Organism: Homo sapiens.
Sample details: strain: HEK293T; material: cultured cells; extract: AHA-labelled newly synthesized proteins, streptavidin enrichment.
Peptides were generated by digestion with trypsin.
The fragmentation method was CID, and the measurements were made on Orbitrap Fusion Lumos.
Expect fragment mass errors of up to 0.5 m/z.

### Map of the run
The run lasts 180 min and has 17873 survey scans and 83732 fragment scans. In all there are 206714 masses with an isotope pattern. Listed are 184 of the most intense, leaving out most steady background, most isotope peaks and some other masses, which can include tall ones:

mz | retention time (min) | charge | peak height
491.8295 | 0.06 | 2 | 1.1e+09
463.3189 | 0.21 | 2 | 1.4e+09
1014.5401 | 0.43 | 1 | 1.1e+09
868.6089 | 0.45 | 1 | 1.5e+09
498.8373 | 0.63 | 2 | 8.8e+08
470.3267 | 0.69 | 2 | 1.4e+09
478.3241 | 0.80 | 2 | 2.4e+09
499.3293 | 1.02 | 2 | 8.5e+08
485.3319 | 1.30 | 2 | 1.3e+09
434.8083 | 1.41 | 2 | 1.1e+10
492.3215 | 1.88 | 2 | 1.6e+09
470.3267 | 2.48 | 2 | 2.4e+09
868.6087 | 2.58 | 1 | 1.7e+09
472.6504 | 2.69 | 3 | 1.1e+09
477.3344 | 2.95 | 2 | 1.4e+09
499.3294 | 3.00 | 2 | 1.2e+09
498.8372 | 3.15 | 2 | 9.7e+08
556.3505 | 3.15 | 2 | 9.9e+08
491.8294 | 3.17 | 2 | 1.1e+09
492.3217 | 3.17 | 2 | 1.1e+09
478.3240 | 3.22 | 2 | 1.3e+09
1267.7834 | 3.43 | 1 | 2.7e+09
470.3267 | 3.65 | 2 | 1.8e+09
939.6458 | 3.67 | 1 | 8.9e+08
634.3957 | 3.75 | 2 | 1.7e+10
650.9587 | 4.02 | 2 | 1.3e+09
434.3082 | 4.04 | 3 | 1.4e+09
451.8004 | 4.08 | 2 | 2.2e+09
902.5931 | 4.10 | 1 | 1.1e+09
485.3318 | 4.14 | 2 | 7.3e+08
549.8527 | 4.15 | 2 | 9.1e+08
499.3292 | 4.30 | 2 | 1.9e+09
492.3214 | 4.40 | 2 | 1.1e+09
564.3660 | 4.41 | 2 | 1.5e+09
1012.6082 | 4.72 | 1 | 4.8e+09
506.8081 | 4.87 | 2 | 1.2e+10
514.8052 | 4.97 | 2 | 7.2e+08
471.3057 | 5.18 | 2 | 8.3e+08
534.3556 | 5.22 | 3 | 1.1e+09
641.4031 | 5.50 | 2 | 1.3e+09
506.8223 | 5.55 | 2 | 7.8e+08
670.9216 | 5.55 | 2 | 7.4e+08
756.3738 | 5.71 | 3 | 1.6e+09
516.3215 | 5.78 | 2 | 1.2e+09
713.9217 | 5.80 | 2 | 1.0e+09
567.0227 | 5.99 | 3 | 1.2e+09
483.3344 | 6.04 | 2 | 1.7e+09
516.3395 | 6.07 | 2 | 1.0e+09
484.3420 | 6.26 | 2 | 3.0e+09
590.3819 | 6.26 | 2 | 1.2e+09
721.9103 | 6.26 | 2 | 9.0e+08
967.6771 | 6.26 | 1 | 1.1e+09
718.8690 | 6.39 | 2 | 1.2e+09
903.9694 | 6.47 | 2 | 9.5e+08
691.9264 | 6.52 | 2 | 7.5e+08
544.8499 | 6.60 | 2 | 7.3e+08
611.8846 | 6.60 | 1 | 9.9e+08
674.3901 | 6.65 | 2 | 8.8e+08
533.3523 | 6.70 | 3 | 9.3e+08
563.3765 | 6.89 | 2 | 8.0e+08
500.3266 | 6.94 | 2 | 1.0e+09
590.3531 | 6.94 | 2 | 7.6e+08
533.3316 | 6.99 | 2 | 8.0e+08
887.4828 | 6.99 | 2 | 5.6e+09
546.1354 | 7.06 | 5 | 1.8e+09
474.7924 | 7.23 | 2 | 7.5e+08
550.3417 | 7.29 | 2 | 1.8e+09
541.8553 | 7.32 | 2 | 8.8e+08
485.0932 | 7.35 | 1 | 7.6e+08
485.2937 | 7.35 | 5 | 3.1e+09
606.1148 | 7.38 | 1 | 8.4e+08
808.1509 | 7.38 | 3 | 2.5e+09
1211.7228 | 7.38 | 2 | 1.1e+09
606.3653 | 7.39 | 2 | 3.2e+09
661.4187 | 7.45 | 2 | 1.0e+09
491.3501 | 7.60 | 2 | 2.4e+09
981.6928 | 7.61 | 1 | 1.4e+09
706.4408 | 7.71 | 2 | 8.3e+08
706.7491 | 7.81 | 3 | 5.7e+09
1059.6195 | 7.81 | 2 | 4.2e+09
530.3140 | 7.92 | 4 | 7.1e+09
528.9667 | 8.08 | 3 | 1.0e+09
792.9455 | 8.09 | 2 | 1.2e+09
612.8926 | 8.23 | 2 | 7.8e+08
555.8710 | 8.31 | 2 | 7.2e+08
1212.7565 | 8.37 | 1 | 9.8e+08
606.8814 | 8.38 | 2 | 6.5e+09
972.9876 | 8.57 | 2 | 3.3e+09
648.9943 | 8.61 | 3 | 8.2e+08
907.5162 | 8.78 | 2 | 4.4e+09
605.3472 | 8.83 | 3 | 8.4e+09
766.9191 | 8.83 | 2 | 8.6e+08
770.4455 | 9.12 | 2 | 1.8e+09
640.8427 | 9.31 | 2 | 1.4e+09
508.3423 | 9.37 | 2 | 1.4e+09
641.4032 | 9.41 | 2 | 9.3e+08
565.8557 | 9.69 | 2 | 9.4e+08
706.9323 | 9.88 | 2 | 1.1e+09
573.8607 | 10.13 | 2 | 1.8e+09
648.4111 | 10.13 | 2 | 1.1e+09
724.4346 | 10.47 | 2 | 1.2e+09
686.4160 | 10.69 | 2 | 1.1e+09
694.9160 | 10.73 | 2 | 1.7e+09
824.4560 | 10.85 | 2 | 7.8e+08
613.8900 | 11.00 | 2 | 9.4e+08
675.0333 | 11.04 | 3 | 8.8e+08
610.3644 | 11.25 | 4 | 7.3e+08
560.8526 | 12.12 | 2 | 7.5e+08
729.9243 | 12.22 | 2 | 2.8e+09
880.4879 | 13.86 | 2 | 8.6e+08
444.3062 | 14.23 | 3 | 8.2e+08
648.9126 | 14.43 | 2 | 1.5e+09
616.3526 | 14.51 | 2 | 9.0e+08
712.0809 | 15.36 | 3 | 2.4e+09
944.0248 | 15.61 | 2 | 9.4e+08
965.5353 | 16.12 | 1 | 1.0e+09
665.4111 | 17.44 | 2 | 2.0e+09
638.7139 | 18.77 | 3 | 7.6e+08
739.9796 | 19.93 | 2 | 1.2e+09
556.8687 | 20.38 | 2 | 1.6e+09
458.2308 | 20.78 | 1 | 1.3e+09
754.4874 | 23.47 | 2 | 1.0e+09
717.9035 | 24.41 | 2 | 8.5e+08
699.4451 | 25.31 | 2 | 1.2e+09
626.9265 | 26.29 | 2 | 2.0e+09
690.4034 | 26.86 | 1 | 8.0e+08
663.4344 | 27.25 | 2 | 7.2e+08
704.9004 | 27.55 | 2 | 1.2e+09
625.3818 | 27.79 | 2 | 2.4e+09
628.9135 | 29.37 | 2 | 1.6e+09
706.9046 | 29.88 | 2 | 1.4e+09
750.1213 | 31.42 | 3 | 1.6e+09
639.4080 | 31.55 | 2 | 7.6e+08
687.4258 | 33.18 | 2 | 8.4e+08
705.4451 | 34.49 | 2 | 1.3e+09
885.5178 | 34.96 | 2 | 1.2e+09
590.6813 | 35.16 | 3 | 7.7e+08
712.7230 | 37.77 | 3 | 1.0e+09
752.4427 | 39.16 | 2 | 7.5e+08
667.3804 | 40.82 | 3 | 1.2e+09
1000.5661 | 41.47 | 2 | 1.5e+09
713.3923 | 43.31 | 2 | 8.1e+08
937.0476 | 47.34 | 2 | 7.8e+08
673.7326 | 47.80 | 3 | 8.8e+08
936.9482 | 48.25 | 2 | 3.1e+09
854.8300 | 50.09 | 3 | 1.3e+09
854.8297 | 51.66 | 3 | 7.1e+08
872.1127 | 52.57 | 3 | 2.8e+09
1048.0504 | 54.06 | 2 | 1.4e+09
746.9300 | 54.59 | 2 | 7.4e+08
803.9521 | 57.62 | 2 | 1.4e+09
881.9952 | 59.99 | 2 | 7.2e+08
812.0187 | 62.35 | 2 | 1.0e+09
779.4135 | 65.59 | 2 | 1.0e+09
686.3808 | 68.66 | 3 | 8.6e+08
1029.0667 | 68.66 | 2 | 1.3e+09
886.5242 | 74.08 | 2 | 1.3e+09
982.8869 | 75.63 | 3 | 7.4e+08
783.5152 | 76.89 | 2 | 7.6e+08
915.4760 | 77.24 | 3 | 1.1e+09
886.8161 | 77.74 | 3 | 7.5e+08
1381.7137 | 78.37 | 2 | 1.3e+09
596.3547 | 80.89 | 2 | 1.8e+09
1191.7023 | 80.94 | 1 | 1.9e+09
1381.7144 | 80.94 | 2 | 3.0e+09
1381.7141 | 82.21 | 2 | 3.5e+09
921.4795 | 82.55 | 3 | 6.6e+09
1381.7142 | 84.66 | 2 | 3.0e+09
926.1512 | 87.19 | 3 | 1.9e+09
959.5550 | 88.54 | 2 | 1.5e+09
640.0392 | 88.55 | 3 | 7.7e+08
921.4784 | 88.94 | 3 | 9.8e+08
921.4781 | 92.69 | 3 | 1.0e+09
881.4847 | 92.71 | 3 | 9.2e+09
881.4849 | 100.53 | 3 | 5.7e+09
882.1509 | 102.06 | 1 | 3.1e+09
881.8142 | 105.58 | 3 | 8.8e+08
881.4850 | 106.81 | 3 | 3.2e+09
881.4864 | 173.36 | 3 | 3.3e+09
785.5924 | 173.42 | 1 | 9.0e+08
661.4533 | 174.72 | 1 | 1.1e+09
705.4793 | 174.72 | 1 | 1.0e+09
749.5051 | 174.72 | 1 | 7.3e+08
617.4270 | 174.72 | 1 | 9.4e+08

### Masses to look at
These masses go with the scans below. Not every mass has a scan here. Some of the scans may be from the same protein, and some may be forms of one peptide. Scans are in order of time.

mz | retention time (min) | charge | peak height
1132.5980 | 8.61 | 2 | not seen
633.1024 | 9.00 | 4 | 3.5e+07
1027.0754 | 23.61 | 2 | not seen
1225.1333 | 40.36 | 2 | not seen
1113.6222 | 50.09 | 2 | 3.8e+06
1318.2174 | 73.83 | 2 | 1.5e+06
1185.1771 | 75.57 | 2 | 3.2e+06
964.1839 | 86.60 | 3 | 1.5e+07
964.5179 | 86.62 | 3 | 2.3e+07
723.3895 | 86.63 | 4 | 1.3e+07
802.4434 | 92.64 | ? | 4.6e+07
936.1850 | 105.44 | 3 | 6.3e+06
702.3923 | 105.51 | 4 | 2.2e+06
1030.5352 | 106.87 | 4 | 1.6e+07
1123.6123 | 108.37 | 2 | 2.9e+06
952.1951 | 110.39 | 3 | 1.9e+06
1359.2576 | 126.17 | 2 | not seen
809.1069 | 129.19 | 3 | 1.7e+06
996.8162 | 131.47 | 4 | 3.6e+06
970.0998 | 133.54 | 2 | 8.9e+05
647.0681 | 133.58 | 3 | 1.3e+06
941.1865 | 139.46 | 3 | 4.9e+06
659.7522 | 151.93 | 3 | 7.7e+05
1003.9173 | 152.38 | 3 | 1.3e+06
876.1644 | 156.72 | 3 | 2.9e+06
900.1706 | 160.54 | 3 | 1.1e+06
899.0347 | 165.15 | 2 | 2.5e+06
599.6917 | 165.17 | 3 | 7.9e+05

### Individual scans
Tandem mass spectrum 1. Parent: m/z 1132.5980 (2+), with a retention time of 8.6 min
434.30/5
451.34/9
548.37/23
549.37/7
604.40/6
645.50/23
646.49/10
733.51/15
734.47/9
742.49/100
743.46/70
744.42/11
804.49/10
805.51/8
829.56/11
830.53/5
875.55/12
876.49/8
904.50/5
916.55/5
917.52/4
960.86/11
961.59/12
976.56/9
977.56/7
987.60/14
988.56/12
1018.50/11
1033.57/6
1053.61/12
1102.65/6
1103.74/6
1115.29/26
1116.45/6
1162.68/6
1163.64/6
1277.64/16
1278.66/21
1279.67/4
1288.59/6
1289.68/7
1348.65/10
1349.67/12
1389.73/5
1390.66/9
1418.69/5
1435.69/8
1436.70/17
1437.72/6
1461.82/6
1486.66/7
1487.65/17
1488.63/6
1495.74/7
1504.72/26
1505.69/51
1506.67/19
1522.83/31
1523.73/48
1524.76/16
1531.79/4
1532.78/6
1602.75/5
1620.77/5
Explained peaks: y1 +K(tmtpro) at 451.34, y2 +P at 548.37, y3 +P at 645.50, y4 +P at 742.49, y5 +S at 829.56, y6 +S at 916.55, y7 +A at 987.60, y8 +D at 1102.65, y10 +GE at 1288.59, y11 +T at 1389.73, y13 +AA at 1531.79, b3 +(tmtpro)-EVA at 604.40, b4 +E at 733.51, b5 +A at 804.49, b6 +A at 875.55, b7 +T at 976.56, b8 +G at 1033.57, b9 +E at 1162.68, b10 +D at 1277.64, b11 +A at 1348.65, b12 +S at 1435.69, b13 +S at 1522.83, b12-NH3 at 1418.69, b13-H2O at 1504.72, b14-NH3 at 1602.75, y2 iso1 at 549.37, y3 iso1 at 646.49, b4 iso1 at 734.47, y5 iso1 at 830.53, b6 iso1 at 876.49, b7 iso1 at 977.56
Sequence: (tmtpro)-EVAEAATGEDASSPPPK(tmtpro) - 99%

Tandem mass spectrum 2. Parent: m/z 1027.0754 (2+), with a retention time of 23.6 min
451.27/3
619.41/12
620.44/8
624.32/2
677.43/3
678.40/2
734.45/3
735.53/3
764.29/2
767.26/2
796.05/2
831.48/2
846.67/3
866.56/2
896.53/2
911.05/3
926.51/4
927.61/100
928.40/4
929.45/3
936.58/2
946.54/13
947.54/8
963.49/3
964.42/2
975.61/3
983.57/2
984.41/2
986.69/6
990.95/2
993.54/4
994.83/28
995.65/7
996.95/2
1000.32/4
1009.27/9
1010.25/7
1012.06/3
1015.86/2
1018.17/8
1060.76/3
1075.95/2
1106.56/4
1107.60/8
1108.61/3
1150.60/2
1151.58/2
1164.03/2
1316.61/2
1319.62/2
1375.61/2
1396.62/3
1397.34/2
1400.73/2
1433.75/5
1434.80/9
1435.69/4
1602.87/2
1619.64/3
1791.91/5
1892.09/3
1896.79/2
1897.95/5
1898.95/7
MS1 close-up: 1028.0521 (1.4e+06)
Explained peaks: y1 +K(tmtpro) at 451.27, y3 +PA at 619.41, y4 +D at 734.45, y6 +PD at 946.54, b4 at 677.43, b7 +STQ at 993.54, b8 +L at 1106.56, b11 +PDD at 1433.75, y5-H2O at 831.48, b7-H2O at 975.61, b4 iso1 at 678.40, y6 iso1 at 947.54
Sequence: (tmtpro)-ATSISTQLPDDPAK(tmtpro) via the M+1 peak - 85%

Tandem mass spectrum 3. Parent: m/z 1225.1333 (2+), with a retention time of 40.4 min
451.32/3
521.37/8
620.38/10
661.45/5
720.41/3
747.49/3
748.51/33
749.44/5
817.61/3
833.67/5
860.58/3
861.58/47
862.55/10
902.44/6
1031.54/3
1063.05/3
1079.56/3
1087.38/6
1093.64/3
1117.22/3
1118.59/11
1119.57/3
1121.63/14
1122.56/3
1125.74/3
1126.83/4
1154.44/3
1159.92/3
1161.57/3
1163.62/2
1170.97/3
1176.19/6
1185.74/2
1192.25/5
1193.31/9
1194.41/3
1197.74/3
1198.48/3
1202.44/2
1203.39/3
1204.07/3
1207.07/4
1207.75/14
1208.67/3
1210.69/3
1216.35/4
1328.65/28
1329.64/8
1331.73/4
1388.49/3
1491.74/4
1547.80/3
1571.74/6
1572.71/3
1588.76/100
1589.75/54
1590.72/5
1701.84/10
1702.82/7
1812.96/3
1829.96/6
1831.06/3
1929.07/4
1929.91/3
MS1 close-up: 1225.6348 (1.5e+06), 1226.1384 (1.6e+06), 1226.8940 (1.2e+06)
Explained peaks: y8 at 902.44, y9 +E at 1031.54, y10 +S at 1118.59, y12 +PL at 1328.65, y13 +Y at 1491.74, y14 +P at 1588.76, y15 +I at 1701.84, y16 +Q at 1829.96, y17 +V at 1929.07, b2 +(tmtpro)-SE at 521.37, b3 +V at 620.38, b4 +Q at 748.51, b5 +I at 861.58, b7 +PY at 1121.63, b9 +PL at 1331.73, b11 +SE at 1547.80, y14-NH3 at 1571.74, y16-NH3 at 1812.96, a4 at 720.41, a5 at 833.67, a7 at 1093.64, p-H2O^2 at 1216.35, b4 iso1 at 749.44, b5 iso1 at 862.55, y10 iso1 at 1119.57, b7 iso1 at 1122.56, y12 iso1 at 1329.64, y14-NH3 iso1 at 1572.71, y14 iso1 at 1589.75, y15 iso1 at 1702.82, y16 iso1 at 1831.06, y17 iso1 at 1929.91
Sequence: (tmtpro)-SEVQIPYPLSENNQVQSGR - 99%

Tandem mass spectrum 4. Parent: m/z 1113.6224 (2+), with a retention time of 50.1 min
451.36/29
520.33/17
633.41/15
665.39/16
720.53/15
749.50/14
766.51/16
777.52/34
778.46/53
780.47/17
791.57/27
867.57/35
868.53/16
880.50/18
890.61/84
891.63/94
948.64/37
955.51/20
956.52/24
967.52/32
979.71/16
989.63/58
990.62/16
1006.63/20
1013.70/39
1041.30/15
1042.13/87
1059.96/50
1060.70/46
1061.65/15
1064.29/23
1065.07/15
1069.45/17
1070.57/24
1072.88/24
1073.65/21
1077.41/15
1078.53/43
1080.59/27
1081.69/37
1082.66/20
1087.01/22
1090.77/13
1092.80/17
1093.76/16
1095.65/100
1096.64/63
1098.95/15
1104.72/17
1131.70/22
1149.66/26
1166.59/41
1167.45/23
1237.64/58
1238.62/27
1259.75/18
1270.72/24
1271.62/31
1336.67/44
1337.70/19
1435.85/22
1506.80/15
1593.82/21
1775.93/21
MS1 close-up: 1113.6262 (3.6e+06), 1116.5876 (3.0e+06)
Explained peaks: y1 +K(tmtpro) at 451.36, y3 +WE at 766.51, y4 +N at 880.50, y5 +S at 967.52, y6 +Q at 1095.65, y7 +A at 1166.59, y8 +A at 1237.64, y9 +V at 1336.67, y10 +V at 1435.85, y11 +A at 1506.80, y12 +S at 1593.82, b2 +(tmtpro)-TN at 520.33, b3 +L at 633.41, b4 +S at 720.53, b5 +A at 791.57, b6 +V at 890.61, b7 +V at 989.63, b8 +A at 1060.70, b9 +A at 1131.70, b10 +Q at 1259.75, b14 at 1775.93, y3-NH3 at 749.50, y7-NH3 at 1149.66, p-H2O^2 at 1104.72, b7 iso1 at 990.62, b8 iso1 at 1061.65, y6 iso1 at 1096.64, y7 iso1 at 1167.45, y8 iso1 at 1238.62, y9 iso1 at 1337.70
Sequence: (tmtpro)-TNLSAVVAAQSNWEK(tmtpro) - 99%

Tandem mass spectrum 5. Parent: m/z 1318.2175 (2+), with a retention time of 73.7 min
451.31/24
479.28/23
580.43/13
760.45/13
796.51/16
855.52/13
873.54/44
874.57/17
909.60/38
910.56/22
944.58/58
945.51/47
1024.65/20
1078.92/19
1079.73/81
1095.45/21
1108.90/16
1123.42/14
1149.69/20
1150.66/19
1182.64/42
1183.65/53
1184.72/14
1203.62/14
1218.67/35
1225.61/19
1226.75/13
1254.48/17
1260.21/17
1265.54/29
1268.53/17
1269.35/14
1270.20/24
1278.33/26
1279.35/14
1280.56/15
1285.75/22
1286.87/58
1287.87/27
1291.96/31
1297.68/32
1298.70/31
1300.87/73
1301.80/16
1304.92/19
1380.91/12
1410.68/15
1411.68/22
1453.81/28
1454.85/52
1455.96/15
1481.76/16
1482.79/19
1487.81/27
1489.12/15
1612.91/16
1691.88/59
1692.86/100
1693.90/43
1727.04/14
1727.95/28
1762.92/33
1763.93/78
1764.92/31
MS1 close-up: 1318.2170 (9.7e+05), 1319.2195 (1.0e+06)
Explained peaks: y2 +EK(tmtpro) at 580.43, y4 +SE at 796.51, y5 +L at 909.60, y6 +D at 1024.65, y8 +SA at 1182.64, y9 +D at 1297.68, y10 +L at 1410.68, y11 +A at 1481.76, y13 +PL at 1691.88, y14 +A at 1762.92, b2 +(tmtpro)-SS at 479.28, b5 +PPS at 760.45, b6 +I at 873.54, b7 +A at 944.58, b10 +PLA at 1225.61, b12 +LD at 1453.81, b15 +SAD at 1727.04, y9-NH3 at 1280.56, b6-H2O at 855.52, y1 or a2 at 451.31, b6 iso1 at 874.57, y5 iso1 at 910.56, b10 iso1 at 1226.75, y9 iso1 at 1298.70, y11 iso1 at 1482.79
Sequence: (tmtpro)-SSPPSIAPLALDSADLSEEK(tmtpro) - 99%

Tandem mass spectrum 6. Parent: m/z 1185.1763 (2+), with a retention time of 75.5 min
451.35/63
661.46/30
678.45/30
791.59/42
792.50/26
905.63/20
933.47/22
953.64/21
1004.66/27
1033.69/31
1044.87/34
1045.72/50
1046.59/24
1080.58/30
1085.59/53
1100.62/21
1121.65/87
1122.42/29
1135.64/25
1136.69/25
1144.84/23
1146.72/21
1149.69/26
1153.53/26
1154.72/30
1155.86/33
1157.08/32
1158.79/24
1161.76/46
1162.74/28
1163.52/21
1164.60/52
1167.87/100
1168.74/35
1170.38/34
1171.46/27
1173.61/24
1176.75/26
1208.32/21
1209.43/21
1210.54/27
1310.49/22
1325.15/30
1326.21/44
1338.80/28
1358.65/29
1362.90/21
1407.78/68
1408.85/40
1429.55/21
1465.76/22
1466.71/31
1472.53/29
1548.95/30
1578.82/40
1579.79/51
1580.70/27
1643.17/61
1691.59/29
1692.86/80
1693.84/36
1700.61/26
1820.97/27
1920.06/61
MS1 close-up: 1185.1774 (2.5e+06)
Explained peaks: y1 +K(tmtpro) at 451.35, y3 +QV at 678.45, y4 +I at 791.59, y7 +EQI at 1161.76, y10 +MQQ at 1548.95, b6 at 1080.58, b9 +QEQ at 1465.76, b10 +I at 1578.82, y3-NH3 at 661.46, y4 iso1 at 792.50, y7 iso1 at 1162.74
Sequence: (tmtpro)-FLQQMQQEQIIQVK(tmtpro) - 90%

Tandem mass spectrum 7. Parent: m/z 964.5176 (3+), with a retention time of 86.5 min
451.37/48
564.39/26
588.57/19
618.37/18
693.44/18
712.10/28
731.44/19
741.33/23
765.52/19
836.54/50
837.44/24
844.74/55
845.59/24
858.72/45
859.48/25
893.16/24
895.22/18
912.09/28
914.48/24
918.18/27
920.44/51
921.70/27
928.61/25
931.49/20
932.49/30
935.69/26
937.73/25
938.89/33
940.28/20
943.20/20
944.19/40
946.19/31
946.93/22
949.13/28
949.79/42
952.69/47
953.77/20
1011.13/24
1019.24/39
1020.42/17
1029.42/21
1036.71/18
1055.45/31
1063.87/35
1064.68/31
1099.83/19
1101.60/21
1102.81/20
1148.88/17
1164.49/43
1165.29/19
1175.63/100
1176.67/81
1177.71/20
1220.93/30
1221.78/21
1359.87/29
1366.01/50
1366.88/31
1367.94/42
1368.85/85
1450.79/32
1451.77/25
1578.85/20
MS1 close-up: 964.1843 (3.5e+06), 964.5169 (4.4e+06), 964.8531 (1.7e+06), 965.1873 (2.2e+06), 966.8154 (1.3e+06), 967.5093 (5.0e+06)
Explained peaks: y1 +K(tmtpro) at 451.37, y2 +I at 564.39, y3 +E at 693.44, y6 +NAA at 949.79, y8 +PE at 1175.63, y8^2 at 588.57, b3 +(tmtpro)-AIE at 618.37, b4 +L at 731.44, b5 +L at 844.74, b7 +QE at 1101.60, b10 +FSD at 1450.79, b11 +Q at 1578.85, b12^2 +H at 858.72, b16^2 at 1063.87, b17^2 +A at 1099.83, b18^2 +E at 1164.49, b19^2 +I at 1220.93, y10-H2O^2 at 712.10, b5 iso1 at 845.59, y8 iso1 at 1176.67, b10 iso1 at 1451.77
Sequence: (tmtpro)-AIELLQEFSDQHPENAAEIK(tmtpro) via the M+1 peak - 85%

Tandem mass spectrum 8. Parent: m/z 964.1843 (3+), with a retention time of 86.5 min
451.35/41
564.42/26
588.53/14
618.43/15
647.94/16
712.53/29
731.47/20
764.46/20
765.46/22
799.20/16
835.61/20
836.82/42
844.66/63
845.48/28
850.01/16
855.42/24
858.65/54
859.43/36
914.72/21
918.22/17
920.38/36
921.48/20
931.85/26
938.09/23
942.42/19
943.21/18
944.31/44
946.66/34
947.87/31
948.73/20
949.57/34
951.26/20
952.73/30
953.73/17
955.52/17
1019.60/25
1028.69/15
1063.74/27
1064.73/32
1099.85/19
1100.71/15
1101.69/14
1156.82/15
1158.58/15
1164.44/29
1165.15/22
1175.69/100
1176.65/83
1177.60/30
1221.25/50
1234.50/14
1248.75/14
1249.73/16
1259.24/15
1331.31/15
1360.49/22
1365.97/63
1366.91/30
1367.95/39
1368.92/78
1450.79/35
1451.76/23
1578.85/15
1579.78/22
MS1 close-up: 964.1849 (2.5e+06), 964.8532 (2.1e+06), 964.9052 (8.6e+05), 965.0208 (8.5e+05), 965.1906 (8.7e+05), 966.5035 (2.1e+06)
Explained peaks: y1 +K(tmtpro) at 451.35, y2 +I at 564.42, y4 +AE at 764.46, y5 +A at 835.61, y6 +N at 949.57, y8 +PE at 1175.69, y8^2 at 588.53, b3 +(tmtpro)-AIE at 618.43, b4 +L at 731.47, b5 +L at 844.66, b8 +QEF at 1248.75, b10 +SD at 1450.79, b11 +Q at 1578.85, b12^2 +H at 858.65, b15^2 +PEN at 1028.69, b17^2 +AA at 1099.85, b18^2 +E at 1164.44, b6-NH3 at 955.52, b15-H2O^2 at 1019.60, b5 iso1 at 845.48, y8 iso1 at 1176.65, b10 iso1 at 1451.76
Sequence: (tmtpro)-AIELLQEFSDQHPENAAEIK(tmtpro) - 99%

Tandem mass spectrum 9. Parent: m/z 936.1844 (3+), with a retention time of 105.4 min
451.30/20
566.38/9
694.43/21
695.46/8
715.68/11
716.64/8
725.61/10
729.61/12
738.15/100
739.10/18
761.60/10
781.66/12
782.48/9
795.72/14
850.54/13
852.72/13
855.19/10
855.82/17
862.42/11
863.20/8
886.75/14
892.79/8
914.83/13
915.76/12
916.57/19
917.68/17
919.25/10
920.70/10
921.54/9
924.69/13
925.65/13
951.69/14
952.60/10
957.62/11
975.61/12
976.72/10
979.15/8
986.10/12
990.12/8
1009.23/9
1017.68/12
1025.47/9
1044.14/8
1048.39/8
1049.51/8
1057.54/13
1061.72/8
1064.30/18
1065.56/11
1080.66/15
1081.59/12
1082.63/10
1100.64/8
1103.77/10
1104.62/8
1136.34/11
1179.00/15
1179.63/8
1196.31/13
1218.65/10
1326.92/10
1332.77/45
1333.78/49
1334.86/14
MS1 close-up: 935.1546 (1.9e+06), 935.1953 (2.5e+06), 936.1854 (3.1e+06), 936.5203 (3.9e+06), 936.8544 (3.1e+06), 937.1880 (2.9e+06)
Explained peaks: y1 +K(tmtpro) at 451.30, y2 +D at 566.38, y3 +Q at 694.43, y5 +GV at 850.54, y6 +T at 951.69, y7 +E at 1080.66, y11^2 at 738.15, y12^2 +D at 795.72, y13^2 +N at 852.72, y14^2 +Q at 916.57, b4 at 761.60, b6 +TL at 975.61, b7 +Q at 1103.77, b9 +ND at 1332.77, b10^2 +P at 715.68, b15^2 at 979.15, b6-H2O at 957.62, b13-H2O^2 at 855.19, b17-H2O^2 at 1048.39, y3 iso1 at 695.46, y6 iso1 at 952.60, y7 iso1 at 1081.59, b7 iso1 at 1104.62
Sequence: (tmtpro)-VLMLTLQNDPPSLETGVQDK(tmtpro) - 99%

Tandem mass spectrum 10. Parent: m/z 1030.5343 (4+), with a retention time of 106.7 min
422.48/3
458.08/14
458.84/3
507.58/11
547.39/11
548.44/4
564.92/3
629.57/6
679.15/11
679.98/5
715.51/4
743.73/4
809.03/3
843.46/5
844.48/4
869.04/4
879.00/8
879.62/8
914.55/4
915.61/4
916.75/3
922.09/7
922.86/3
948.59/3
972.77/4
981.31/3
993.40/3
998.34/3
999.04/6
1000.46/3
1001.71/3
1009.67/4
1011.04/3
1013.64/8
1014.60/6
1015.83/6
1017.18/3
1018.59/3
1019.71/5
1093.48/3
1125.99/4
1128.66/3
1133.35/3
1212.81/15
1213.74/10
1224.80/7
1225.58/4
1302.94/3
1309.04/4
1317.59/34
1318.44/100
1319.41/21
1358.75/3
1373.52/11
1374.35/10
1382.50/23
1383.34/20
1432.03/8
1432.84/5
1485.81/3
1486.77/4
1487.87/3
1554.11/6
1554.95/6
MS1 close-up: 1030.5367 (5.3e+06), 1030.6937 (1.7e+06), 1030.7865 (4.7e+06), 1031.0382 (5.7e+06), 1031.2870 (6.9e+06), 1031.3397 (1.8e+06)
Explained peaks: y20^2 at 1212.81, y22^2 +PL at 1317.59, y23^2 +E at 1382.50, y24^2 +V at 1432.03, b2 +(tmtpro)-IE at 547.39, b4 +PA at 715.51, b5 +Q at 843.46, b6 +A at 914.55, b6^2 at 458.08, b7 +V at 1013.64, b7^2 at 507.58, b8 +D at 1128.66, b10^2 +EV at 679.15, b11 +E at 1485.81, y23-H2O^2 or y23-NH3^2 at 1373.52, b2 iso1 at 548.44, b7 iso1 at 1014.60
Sequence: (tmtpro)-IEPAQAVDEVEPLPEDYYTRPVNLTEVTTLQ(deam)QR - 25%; else (tmtpro)-IEPAQAVDEVEPLPEDYYTRPVN(deam)LTEVTTLQQR - 25%; else (tmtpro)-IEPAQAVDEVEPLPEDYYTRPVNLTEVTTLQQ(deam)R - 25%; else (tmtpro)-IEPAQAVDEVEPLPEDYYTR(cit)PVNLTEVTTLQQR - 5%
Positional isomers that this scan does not fully resolve.

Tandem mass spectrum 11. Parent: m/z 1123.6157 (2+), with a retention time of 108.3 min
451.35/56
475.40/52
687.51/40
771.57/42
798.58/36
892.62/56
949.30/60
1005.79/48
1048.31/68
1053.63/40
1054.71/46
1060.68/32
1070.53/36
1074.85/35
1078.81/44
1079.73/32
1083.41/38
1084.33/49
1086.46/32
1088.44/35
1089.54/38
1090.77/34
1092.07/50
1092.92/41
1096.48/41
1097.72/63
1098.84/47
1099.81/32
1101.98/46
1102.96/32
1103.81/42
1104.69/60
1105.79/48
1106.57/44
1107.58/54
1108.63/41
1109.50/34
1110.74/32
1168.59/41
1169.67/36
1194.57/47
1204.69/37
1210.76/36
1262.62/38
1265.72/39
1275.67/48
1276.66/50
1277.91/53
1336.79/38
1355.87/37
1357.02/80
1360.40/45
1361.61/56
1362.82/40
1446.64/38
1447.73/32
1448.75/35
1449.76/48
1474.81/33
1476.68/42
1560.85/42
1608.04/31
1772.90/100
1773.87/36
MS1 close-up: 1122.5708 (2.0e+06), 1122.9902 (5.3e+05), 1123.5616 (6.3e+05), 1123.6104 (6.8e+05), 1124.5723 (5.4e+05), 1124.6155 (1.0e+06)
Explained peaks: y1 +K(tmtpro) at 451.35, y4 +FEA at 798.58, y7 +AAI at 1053.63, y8 +D at 1168.59, y10 +YD at 1446.64, b2 +(tmtpro)-GI at 475.40, b4 +PD at 687.51, b11 at 1448.75, y8 iso1 at 1169.67, y10 iso1 at 1447.73
Sequence: (tmtpro)-GIPDLYDDAAIFEAK(tmtpro) - 90%

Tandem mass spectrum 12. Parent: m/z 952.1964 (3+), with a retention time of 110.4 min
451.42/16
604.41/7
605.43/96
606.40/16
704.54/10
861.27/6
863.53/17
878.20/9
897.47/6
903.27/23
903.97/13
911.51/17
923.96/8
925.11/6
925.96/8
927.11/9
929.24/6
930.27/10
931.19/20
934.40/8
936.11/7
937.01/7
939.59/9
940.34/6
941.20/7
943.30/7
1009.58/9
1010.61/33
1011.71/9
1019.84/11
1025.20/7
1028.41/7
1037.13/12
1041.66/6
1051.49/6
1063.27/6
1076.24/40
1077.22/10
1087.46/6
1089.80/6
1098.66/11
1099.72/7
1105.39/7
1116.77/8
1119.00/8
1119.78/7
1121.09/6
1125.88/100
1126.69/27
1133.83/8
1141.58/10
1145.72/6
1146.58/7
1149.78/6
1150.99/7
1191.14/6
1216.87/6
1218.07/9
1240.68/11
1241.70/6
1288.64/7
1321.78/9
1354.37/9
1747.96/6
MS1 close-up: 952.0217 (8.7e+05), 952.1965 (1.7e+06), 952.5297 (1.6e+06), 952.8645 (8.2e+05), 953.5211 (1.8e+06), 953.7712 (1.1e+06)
Explained peaks: y1 +K(tmtpro) at 451.42, y3 +PG at 605.43, y4 +V at 704.54, y14 at 1747.96, b6 at 863.53, b7 +F at 1010.61, b10 +PTL at 1321.78, b15^2 at 911.51, b17^2 +SE at 1019.84, b18^2 +L at 1076.24, b19^2 +V at 1125.88, b19-H2O^2 at 1116.77, y3 iso1 at 606.40, b7 iso1 at 1011.71
Sequence: (tmtpro)-ADVTTAFPTLGTDQVSELVPGK(tmtpro) - 90%

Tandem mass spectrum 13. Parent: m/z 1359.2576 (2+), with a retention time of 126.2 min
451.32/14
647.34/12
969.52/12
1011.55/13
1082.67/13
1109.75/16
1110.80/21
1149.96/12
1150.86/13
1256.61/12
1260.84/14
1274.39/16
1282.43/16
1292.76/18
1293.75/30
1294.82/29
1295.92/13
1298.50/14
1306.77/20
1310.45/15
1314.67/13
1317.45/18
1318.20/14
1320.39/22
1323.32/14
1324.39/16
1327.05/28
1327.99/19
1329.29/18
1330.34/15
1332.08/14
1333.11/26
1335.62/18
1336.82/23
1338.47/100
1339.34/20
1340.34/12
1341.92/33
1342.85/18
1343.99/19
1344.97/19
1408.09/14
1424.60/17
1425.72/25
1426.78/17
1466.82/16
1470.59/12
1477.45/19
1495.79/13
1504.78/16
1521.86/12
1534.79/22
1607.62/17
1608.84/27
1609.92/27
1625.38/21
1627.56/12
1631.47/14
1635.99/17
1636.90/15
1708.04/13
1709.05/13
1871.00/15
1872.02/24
Explained peaks: y1 +K(tmtpro) at 451.32, y5 at 969.52, y6 +L at 1082.67, y8 +PI at 1292.76, y11 +GGN(deam) at 1521.86, y12 +S at 1608.84, y13 +V at 1708.04, y14 +Y at 1871.00, b4 at 647.34, b8 at 1109.75, b12 at 1425.72, b14 +PI at 1635.99, b13-H2O or y11-NH3 at 1504.78, b12 iso1 at 1426.78, y12 iso1 at 1609.92, b14 iso1 at 1636.90, y13 iso1 at 1709.05
Sequence: (tmtpro)-GDAVTVYVSGGN(deam)PILFELEK(tmtpro) - 80%

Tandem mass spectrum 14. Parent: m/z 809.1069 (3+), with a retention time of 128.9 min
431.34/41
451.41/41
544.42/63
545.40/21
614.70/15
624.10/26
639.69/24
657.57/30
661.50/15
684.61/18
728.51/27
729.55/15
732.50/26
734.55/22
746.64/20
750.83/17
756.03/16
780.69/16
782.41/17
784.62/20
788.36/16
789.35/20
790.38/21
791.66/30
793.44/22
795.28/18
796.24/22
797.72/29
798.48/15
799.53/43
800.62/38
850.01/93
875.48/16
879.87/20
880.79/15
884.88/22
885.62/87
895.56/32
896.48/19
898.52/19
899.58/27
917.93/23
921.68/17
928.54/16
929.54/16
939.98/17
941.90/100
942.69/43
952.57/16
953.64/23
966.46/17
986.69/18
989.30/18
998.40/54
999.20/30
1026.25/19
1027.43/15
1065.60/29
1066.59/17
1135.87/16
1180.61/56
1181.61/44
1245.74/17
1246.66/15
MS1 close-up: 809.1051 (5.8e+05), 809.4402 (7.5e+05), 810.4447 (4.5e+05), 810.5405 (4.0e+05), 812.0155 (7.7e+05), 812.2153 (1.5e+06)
Explained peaks: y3 +QQR at 431.34, y4 +L at 544.42, y5 +I at 657.57, y6 +A at 728.51, y7 +A at 799.53, y8 +V at 898.52, y11 +PYS at 1245.74, b3 +(tmtpro)-NLE at 661.50, b4 +A at 732.50, b5 +Y at 895.56, b6 +G at 952.57, b7 +L at 1065.60, b8 +D at 1180.61, b9^2 +P at 639.69, b15^2 at 941.90, b16^2 +L at 998.40, y4 iso1 at 545.40, y6 iso1 at 729.55, b5 iso1 at 896.48, b7 iso1 at 1066.59, b8 iso1 at 1181.61, y11 iso1 at 1246.66
Sequence: (tmtpro)-NLEAYGLDPYSVAAILQQR - 99%

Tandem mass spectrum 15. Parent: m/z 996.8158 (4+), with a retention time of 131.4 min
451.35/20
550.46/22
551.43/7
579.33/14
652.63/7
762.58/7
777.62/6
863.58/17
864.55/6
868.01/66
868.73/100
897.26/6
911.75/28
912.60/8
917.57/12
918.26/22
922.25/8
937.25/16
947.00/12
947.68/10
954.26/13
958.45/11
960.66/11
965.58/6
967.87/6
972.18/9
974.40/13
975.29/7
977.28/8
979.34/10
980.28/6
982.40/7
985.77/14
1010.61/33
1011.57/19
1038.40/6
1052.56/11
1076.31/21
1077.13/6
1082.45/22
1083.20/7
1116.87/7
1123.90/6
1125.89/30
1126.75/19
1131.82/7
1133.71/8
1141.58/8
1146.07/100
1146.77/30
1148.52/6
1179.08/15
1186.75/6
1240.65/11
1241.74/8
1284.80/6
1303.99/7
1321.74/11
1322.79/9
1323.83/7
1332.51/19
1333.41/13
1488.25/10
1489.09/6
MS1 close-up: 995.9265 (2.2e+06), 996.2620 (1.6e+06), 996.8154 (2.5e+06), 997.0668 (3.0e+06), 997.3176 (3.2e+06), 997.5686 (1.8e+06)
Against scan 12, this peptide measures about 1129.67 Da heavier. The peaks in common include that scan's b6, b7, b10, b15^2, b18^2, b19^2 and y1.
Explained peaks: y1 +K(tmtpro) at 451.35, y2 +V at 550.46, y4 +NI at 777.62, y10^2 at 868.01, y11^2 +V at 917.57, y12^2 +L at 974.40, y14^2 +SE at 1082.45, y18^2 at 1303.99, y19^2 +G at 1332.51, y22^2 +PTL at 1488.25, b6 at 863.58, b7 +F at 1010.61, b10 +PTL at 1321.74, b15^2 at 911.75, b18^2 +SEL at 1076.31, b19^2 +V at 1125.89, y16-H2O^2 at 1186.75, b19-H2O^2 at 1116.87, y2 iso1 at 551.43, b6 iso1 at 864.55, b7 iso1 at 1011.57, b10 iso1 at 1322.79
Sequence: (tmtpro)-ADVTTAFPTLGTDQVSELVPGK(tmtpro)EELNIVK(tmtpro) - 99%

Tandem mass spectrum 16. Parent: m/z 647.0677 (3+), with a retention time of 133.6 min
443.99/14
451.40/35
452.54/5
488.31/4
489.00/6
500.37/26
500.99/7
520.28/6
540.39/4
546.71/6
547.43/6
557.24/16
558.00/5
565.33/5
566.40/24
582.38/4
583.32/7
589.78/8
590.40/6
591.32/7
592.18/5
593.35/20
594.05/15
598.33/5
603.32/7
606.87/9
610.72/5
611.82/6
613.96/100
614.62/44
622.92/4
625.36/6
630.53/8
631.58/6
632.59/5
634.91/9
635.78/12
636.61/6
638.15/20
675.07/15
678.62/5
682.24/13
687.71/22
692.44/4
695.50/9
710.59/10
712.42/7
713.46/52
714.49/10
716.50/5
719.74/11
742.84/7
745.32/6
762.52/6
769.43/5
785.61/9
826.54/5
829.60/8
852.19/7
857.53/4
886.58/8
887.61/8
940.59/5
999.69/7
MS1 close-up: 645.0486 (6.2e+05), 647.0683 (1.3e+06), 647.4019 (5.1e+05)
Explained peaks: y1 +K(tmtpro) at 451.40, y2 +D at 566.40, y3 +F at 713.46, y4 +I at 826.54, y5 +N at 940.59, b4 at 716.50, b5 +L at 829.60, b6 +G at 886.58, b6^2 at 443.99, b7 +I at 999.69, b7^2 at 500.37, b9^2 +NI at 613.96, b10^2 +F at 687.71, y3-H2O at 695.50, y1 iso1 at 452.54, y3 iso1 at 714.49
Sequence: (tmtpro)-VAQILGINIFDK(tmtpro) - 99%

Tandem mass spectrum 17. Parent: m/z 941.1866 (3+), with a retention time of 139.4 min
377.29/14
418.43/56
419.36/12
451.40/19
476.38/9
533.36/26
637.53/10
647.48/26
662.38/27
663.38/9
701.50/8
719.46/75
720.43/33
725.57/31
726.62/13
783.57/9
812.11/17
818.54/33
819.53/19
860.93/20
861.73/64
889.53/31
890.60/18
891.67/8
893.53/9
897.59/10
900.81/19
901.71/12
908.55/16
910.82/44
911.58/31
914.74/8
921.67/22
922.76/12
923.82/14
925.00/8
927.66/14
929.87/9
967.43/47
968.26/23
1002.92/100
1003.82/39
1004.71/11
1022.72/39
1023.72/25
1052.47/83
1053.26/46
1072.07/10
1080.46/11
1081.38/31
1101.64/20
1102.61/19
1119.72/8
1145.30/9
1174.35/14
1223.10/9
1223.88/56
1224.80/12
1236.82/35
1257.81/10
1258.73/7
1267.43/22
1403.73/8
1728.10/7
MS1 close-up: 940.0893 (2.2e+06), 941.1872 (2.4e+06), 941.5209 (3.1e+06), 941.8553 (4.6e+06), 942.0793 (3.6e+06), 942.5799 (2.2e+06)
Explained peaks: y3 +SDR at 377.29, y4 +V at 476.38, y5 +G at 533.36, y6 +E at 662.38, y7 +G at 719.46, y8 +V at 818.54, y9 +A at 889.53, y11 +VI at 1101.64, y13 +GV at 1257.81, y19^2 at 900.81, b1 +(tmtpro)-L at 418.43, b4 +PPL at 725.57, b6 +PV at 921.67, b7 +T at 1022.72, b8 +P at 1119.72, b15^2 at 860.93, b16^2 +V at 910.82, b17^2 +I at 967.43, b18^2 +A at 1002.92, b19^2 +V at 1052.47, b23^2 at 1223.10, y7-H2O at 701.50, b21^2 or y24-H2O^2 at 1145.30, b1 iso1 at 419.36, y6 iso1 at 663.38, y7 iso1 at 720.43, b4 iso1 at 726.62, y8 iso1 at 819.53, y9 iso1 at 890.60, b6 iso1 at 922.76, b7 iso1 at 1023.72, y13 iso1 at 1258.73
Sequence: (tmtpro)-LPPLPVTPGMEGAGVVIAVGEGVSDR - 99%

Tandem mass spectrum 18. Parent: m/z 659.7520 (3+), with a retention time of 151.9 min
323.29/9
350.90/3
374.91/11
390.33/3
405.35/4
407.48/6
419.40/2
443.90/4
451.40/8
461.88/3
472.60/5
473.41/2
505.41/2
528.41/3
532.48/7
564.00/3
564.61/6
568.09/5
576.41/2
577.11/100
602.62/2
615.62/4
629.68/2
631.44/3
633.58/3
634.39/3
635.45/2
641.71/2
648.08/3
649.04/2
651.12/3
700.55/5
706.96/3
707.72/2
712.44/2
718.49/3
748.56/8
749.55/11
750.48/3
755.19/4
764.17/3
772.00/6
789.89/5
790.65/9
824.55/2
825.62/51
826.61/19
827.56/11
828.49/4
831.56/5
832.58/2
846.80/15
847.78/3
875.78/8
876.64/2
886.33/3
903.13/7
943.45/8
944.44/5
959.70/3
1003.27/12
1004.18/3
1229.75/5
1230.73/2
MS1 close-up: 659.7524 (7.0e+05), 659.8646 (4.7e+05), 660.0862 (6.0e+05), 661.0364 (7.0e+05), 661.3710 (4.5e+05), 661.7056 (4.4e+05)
Explained peaks: y1 +K(tmtpro) at 451.40, y2 +L at 564.61, y4 +PS at 748.56, y4^2 at 374.91, y7^2 +PPL at 528.41, y8^2 +P at 577.11, b3 +(tmtpro)-FFL at 712.44, b4 +L at 825.62, b8 at 1229.75, b4 iso1 at 826.61, b8 iso1 at 1230.73
Sequence: (tmtpro)-FFLLPPPLPSLK(tmtpro) - 99%

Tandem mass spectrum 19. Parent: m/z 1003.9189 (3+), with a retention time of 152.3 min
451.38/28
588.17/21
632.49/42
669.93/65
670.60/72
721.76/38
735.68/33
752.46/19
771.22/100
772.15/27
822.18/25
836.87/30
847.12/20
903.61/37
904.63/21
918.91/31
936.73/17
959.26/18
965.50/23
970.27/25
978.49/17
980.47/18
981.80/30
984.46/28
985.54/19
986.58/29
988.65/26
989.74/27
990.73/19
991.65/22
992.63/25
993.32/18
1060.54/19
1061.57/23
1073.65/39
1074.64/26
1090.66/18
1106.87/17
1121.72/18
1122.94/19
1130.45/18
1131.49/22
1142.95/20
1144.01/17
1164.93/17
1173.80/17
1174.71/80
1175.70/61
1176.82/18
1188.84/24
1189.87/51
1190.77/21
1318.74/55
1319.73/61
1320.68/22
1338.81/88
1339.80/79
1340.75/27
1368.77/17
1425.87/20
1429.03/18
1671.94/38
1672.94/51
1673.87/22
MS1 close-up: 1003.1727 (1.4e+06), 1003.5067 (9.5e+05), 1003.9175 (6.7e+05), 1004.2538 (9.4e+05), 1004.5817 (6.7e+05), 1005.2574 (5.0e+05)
Explained peaks: y1 +K(tmtpro) at 451.38, y5 at 903.61, y7 +GL at 1073.65, y10 +PPA at 1338.81, y10^2 at 669.93, y11^2 +M at 735.68, y15^2 at 918.91, b8 at 1061.57, b9 +L at 1174.71, b12^2 +PGL at 721.76, b13^2 +V at 771.22, b14 +M at 1671.94, b18-H2O^2 at 988.65, y5 iso1 at 904.63, y7 iso1 at 1074.64, b9 iso1 at 1175.70, y10 iso1 at 1339.80
Sequence: (tmtpro)-LVGGADLMLPGLVMPPAGLPQVQK(tmtpro) - 90%

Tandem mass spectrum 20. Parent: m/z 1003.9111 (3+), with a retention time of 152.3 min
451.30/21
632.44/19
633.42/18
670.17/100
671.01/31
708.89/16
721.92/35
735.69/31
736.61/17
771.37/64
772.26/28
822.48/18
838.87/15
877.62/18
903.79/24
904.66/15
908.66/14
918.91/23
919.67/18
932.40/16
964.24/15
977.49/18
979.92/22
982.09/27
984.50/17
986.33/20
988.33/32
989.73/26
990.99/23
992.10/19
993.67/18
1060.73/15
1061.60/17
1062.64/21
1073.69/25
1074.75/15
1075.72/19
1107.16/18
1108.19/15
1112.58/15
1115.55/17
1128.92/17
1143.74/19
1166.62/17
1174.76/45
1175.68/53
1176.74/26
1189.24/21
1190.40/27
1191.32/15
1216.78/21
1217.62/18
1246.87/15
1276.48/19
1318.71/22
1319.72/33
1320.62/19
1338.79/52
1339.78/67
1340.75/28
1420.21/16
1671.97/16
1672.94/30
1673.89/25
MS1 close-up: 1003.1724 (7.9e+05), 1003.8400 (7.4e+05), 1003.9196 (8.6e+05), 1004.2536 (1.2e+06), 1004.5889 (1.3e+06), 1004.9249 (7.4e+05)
The same precursor as scan 19 and at about the same time. Recurring here: that scan's b14, y1, y5, y7, y10, y10^2, y11^2 and y15^2.
Explained peaks: y1 +K(tmtpro) at 451.30, y5 at 903.79, y7 +GL at 1073.69, y10 +PPA at 1338.79, y10^2 at 670.17, y11^2 +M at 735.69, y15^2 at 918.91, y20^2 at 1190.40, b8 at 1061.60, b9 +L at 1174.76, b12^2 +PGL at 721.92, b13^2 +V at 771.37, b14 +M at 1671.97, b21^2 at 1166.62, y5 iso1 at 904.66, y7 iso1 at 1074.75
Sequence: (tmtpro)-LVGGADLMLPGLVMPPAGLPQVQK(tmtpro) - 90%

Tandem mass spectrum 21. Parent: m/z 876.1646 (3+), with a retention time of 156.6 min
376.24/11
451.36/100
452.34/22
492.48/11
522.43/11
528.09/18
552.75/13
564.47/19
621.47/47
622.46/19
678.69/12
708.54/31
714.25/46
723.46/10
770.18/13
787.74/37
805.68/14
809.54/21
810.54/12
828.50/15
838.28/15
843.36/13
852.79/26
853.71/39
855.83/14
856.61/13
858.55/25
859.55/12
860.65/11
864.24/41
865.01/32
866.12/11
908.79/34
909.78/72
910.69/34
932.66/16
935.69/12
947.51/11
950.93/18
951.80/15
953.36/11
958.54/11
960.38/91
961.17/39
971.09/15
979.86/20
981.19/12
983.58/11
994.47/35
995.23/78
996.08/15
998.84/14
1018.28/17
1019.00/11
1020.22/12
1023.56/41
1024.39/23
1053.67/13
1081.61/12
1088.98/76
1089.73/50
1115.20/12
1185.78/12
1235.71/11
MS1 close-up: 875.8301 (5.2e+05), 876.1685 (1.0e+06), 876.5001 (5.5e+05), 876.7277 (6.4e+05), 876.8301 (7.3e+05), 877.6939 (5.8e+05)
Explained peaks: y1 +K(tmtpro) at 451.36, y2 +L at 564.47, y3 +G at 621.47, y4 +S at 708.54, y5 +T at 809.54, y7 +ML at 1053.67, b1 +(tmtpro)-A at 376.24, b10 at 1185.78, b14^2 at 787.74, b16^2 +ML at 909.78, b17^2 +T at 960.38, b20^2 +SGL at 1088.98, y9-H2O at 1235.71, b18-H2O^2 at 994.47, b8 or y17-H2O^2 at 983.58, y1 iso1 at 452.34, y3 iso1 at 622.46, y5 iso1 at 810.54
Sequence: (tmtpro)-APVAIGVAAMSTAEMLTSGLK(tmtpro) - 99%

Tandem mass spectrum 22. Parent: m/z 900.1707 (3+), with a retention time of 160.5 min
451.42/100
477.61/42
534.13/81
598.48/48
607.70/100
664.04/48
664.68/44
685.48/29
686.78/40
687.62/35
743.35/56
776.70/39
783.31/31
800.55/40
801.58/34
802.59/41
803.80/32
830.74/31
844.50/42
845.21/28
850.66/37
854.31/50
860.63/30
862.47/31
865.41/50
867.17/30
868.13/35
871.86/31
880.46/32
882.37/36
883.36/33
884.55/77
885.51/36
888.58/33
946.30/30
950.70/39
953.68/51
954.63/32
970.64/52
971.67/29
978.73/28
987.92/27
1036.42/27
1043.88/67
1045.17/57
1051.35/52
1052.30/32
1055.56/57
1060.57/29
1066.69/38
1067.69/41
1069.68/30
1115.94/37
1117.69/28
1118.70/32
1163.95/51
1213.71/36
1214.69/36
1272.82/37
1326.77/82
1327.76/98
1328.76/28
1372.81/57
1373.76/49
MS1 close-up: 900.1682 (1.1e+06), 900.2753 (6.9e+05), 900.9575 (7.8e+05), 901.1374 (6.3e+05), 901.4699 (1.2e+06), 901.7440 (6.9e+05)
Explained peaks: y1 +K(tmtpro) at 451.42, y2 +F at 598.48, y3 +S at 685.48, y4 +D at 800.55, y6 +GL at 970.64, y7 +F at 1117.69, y10 +PSA at 1372.81, y11^2 +L at 743.35, b6 at 953.68, b7 +L at 1066.69, b8 +F at 1213.71, b9 +L at 1326.77, b9^2 at 664.04, b13^2 at 865.41, b17^2 at 1051.35, b6 iso1 at 954.63, y6 iso1 at 971.67, y10 iso1 at 1373.76
Sequence: (tmtpro)-SYELGVLFLPSAFGLDSFK(tmtpro) - 99%

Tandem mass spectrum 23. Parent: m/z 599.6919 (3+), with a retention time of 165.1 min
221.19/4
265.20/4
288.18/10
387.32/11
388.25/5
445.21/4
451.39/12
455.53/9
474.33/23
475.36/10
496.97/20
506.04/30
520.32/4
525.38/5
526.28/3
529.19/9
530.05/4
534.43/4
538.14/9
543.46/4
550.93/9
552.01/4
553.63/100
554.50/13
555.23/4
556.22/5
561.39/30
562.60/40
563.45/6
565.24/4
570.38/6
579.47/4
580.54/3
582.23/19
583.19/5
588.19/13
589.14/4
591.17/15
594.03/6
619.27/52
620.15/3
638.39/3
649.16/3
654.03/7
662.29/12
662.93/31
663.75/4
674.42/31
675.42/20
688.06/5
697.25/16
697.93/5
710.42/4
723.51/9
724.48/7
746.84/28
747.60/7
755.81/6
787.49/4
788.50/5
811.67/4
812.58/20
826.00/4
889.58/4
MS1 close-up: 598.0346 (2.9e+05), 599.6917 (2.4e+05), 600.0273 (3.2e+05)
Explained peaks: y2 +IR at 288.18, y3 +V at 387.32, y4 +S at 474.33, y5 +S at 561.39, y6 +L at 674.42, y7 +L at 787.49, y9^2 +WT at 538.14, b4 at 723.51, b5^2 +W at 455.53, b6^2 +T at 506.04, b7^2 +L at 562.60, b8^2 +L at 619.27, b9^2 +S at 662.29, b6-H2O^2 at 496.97, b7-H2O^2 at 553.63, a2 at 525.38
Sequence: (tmtpro)-TFGIWTLLSSVIR - 99%

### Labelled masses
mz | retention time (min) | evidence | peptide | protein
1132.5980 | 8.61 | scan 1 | (tmtpro)-EVAEAATGEDASSPPPK(tmtpro) | VAT1
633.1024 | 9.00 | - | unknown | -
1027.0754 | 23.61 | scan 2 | (tmtpro)-ATSISTQLPDDPAK(tmtpro) via the M+1 peak | DCTN4
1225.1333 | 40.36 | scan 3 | (tmtpro)-SEVQIPYPLSENNQVQSGR | SQLE
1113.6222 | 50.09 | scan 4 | (tmtpro)-TNLSAVVAAQSNWEK(tmtpro) | SRP72
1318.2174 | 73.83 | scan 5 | (tmtpro)-SSPPSIAPLALDSADLSEEK(tmtpro) | EIF2D
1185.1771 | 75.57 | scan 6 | (tmtpro)-FLQQMQQEQIIQVK(tmtpro) | EIF2D
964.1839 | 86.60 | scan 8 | (tmtpro)-AIELLQEFSDQHPENAAEIK(tmtpro) | SRP72
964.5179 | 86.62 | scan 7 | (tmtpro)-AIELLQEFSDQHPENAAEIK(tmtpro) via the M+1 peak | SRP72
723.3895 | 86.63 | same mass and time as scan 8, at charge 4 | (tmtpro)-AIELLQEFSDQHPENAAEIK(tmtpro) | SRP72
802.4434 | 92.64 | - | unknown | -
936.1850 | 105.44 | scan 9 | (tmtpro)-VLMLTLQNDPPSLETGVQDK(tmtpro) | OXSR1
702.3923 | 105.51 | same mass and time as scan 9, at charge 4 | (tmtpro)-VLMLTLQNDPPSLETGVQDK(tmtpro) | OXSR1
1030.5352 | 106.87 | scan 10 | (tmtpro)-IEPAQAVDEVEPLPEDYYTRPVNLTEVTTLQ(deam)QR (only a guess) | DCTN4, if the peptide is right
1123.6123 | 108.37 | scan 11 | (tmtpro)-GIPDLYDDAAIFEAK(tmtpro) | SQLE
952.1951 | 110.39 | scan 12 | (tmtpro)-ADVTTAFPTLGTDQVSELVPGK(tmtpro) | EIF2D
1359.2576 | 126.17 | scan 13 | (tmtpro)-GDAVTVYVSGGN(deam)PILFELEK(tmtpro) (uncertain) | EIF2D, if the peptide is right
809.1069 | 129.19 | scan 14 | (tmtpro)-NLEAYGLDPYSVAAILQQR | EIF2D
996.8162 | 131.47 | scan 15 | (tmtpro)-ADVTTAFPTLGTDQVSELVPGK(tmtpro)EELNIVK(tmtpro) | EIF2D
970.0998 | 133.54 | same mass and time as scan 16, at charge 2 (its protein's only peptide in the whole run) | (tmtpro)-VAQILGINIFDK(tmtpro) | ZNF318 (rests on one peptide)
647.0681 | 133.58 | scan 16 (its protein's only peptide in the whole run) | (tmtpro)-VAQILGINIFDK(tmtpro) | ZNF318 (rests on one peptide)
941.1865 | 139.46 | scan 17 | (tmtpro)-LPPLPVTPGMEGAGVVIAVGEGVSDR | VAT1
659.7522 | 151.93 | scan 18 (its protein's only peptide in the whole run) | (tmtpro)-FFLLPPPLPSLK(tmtpro) | SERAC1 (rests on one peptide)
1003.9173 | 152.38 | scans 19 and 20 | (tmtpro)-LVGGADLMLPGLVMPPAGLPQVQK(tmtpro) | EIF2D
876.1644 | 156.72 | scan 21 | (tmtpro)-APVAIGVAAMSTAEMLTSGLK(tmtpro) | EIF2D
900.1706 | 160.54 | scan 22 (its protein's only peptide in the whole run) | (tmtpro)-SYELGVLFLPSAFGLDSFK(tmtpro) | TDP1 (rests on one peptide)
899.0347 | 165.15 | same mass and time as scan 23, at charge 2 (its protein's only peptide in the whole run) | (tmtpro)-TFGIWTLLSSVIR | ERG28 (rests on one peptide)
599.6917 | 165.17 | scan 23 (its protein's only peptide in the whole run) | (tmtpro)-TFGIWTLLSSVIR | ERG28 (rests on one peptide)

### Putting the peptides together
- Scans 1 and 17: 2 peptides of Synaptic vesicle membrane protein VAT-1 homolog (VAT1, Q99536). These scans cover residues 6-22 and 103-128 of its 393 residues.
- Scans 3 and 11: 2 peptides of Squalene monooxygenase (SQLE, Q14534). These scans cover residues 204-222 and 437-451 of its 574 residues.
- Scans 4, 7 and 8: 2 peptides of Signal recognition particle subunit SRP72 (SRP72, O76094). These scans cover residues 149-163 and 357-376 of its 671 residues.
- Scans 5, 6, 12, 14, 15, 19, 20 and 21: 7 peptides of Eukaryotic translation initiation factor 2D (EIF2D, P41214). These scans cover residues 24-52, 106-129, 142-162, 183-202, 320-333 and 509-527 of its 584 residues. Scan 13 may belong here too.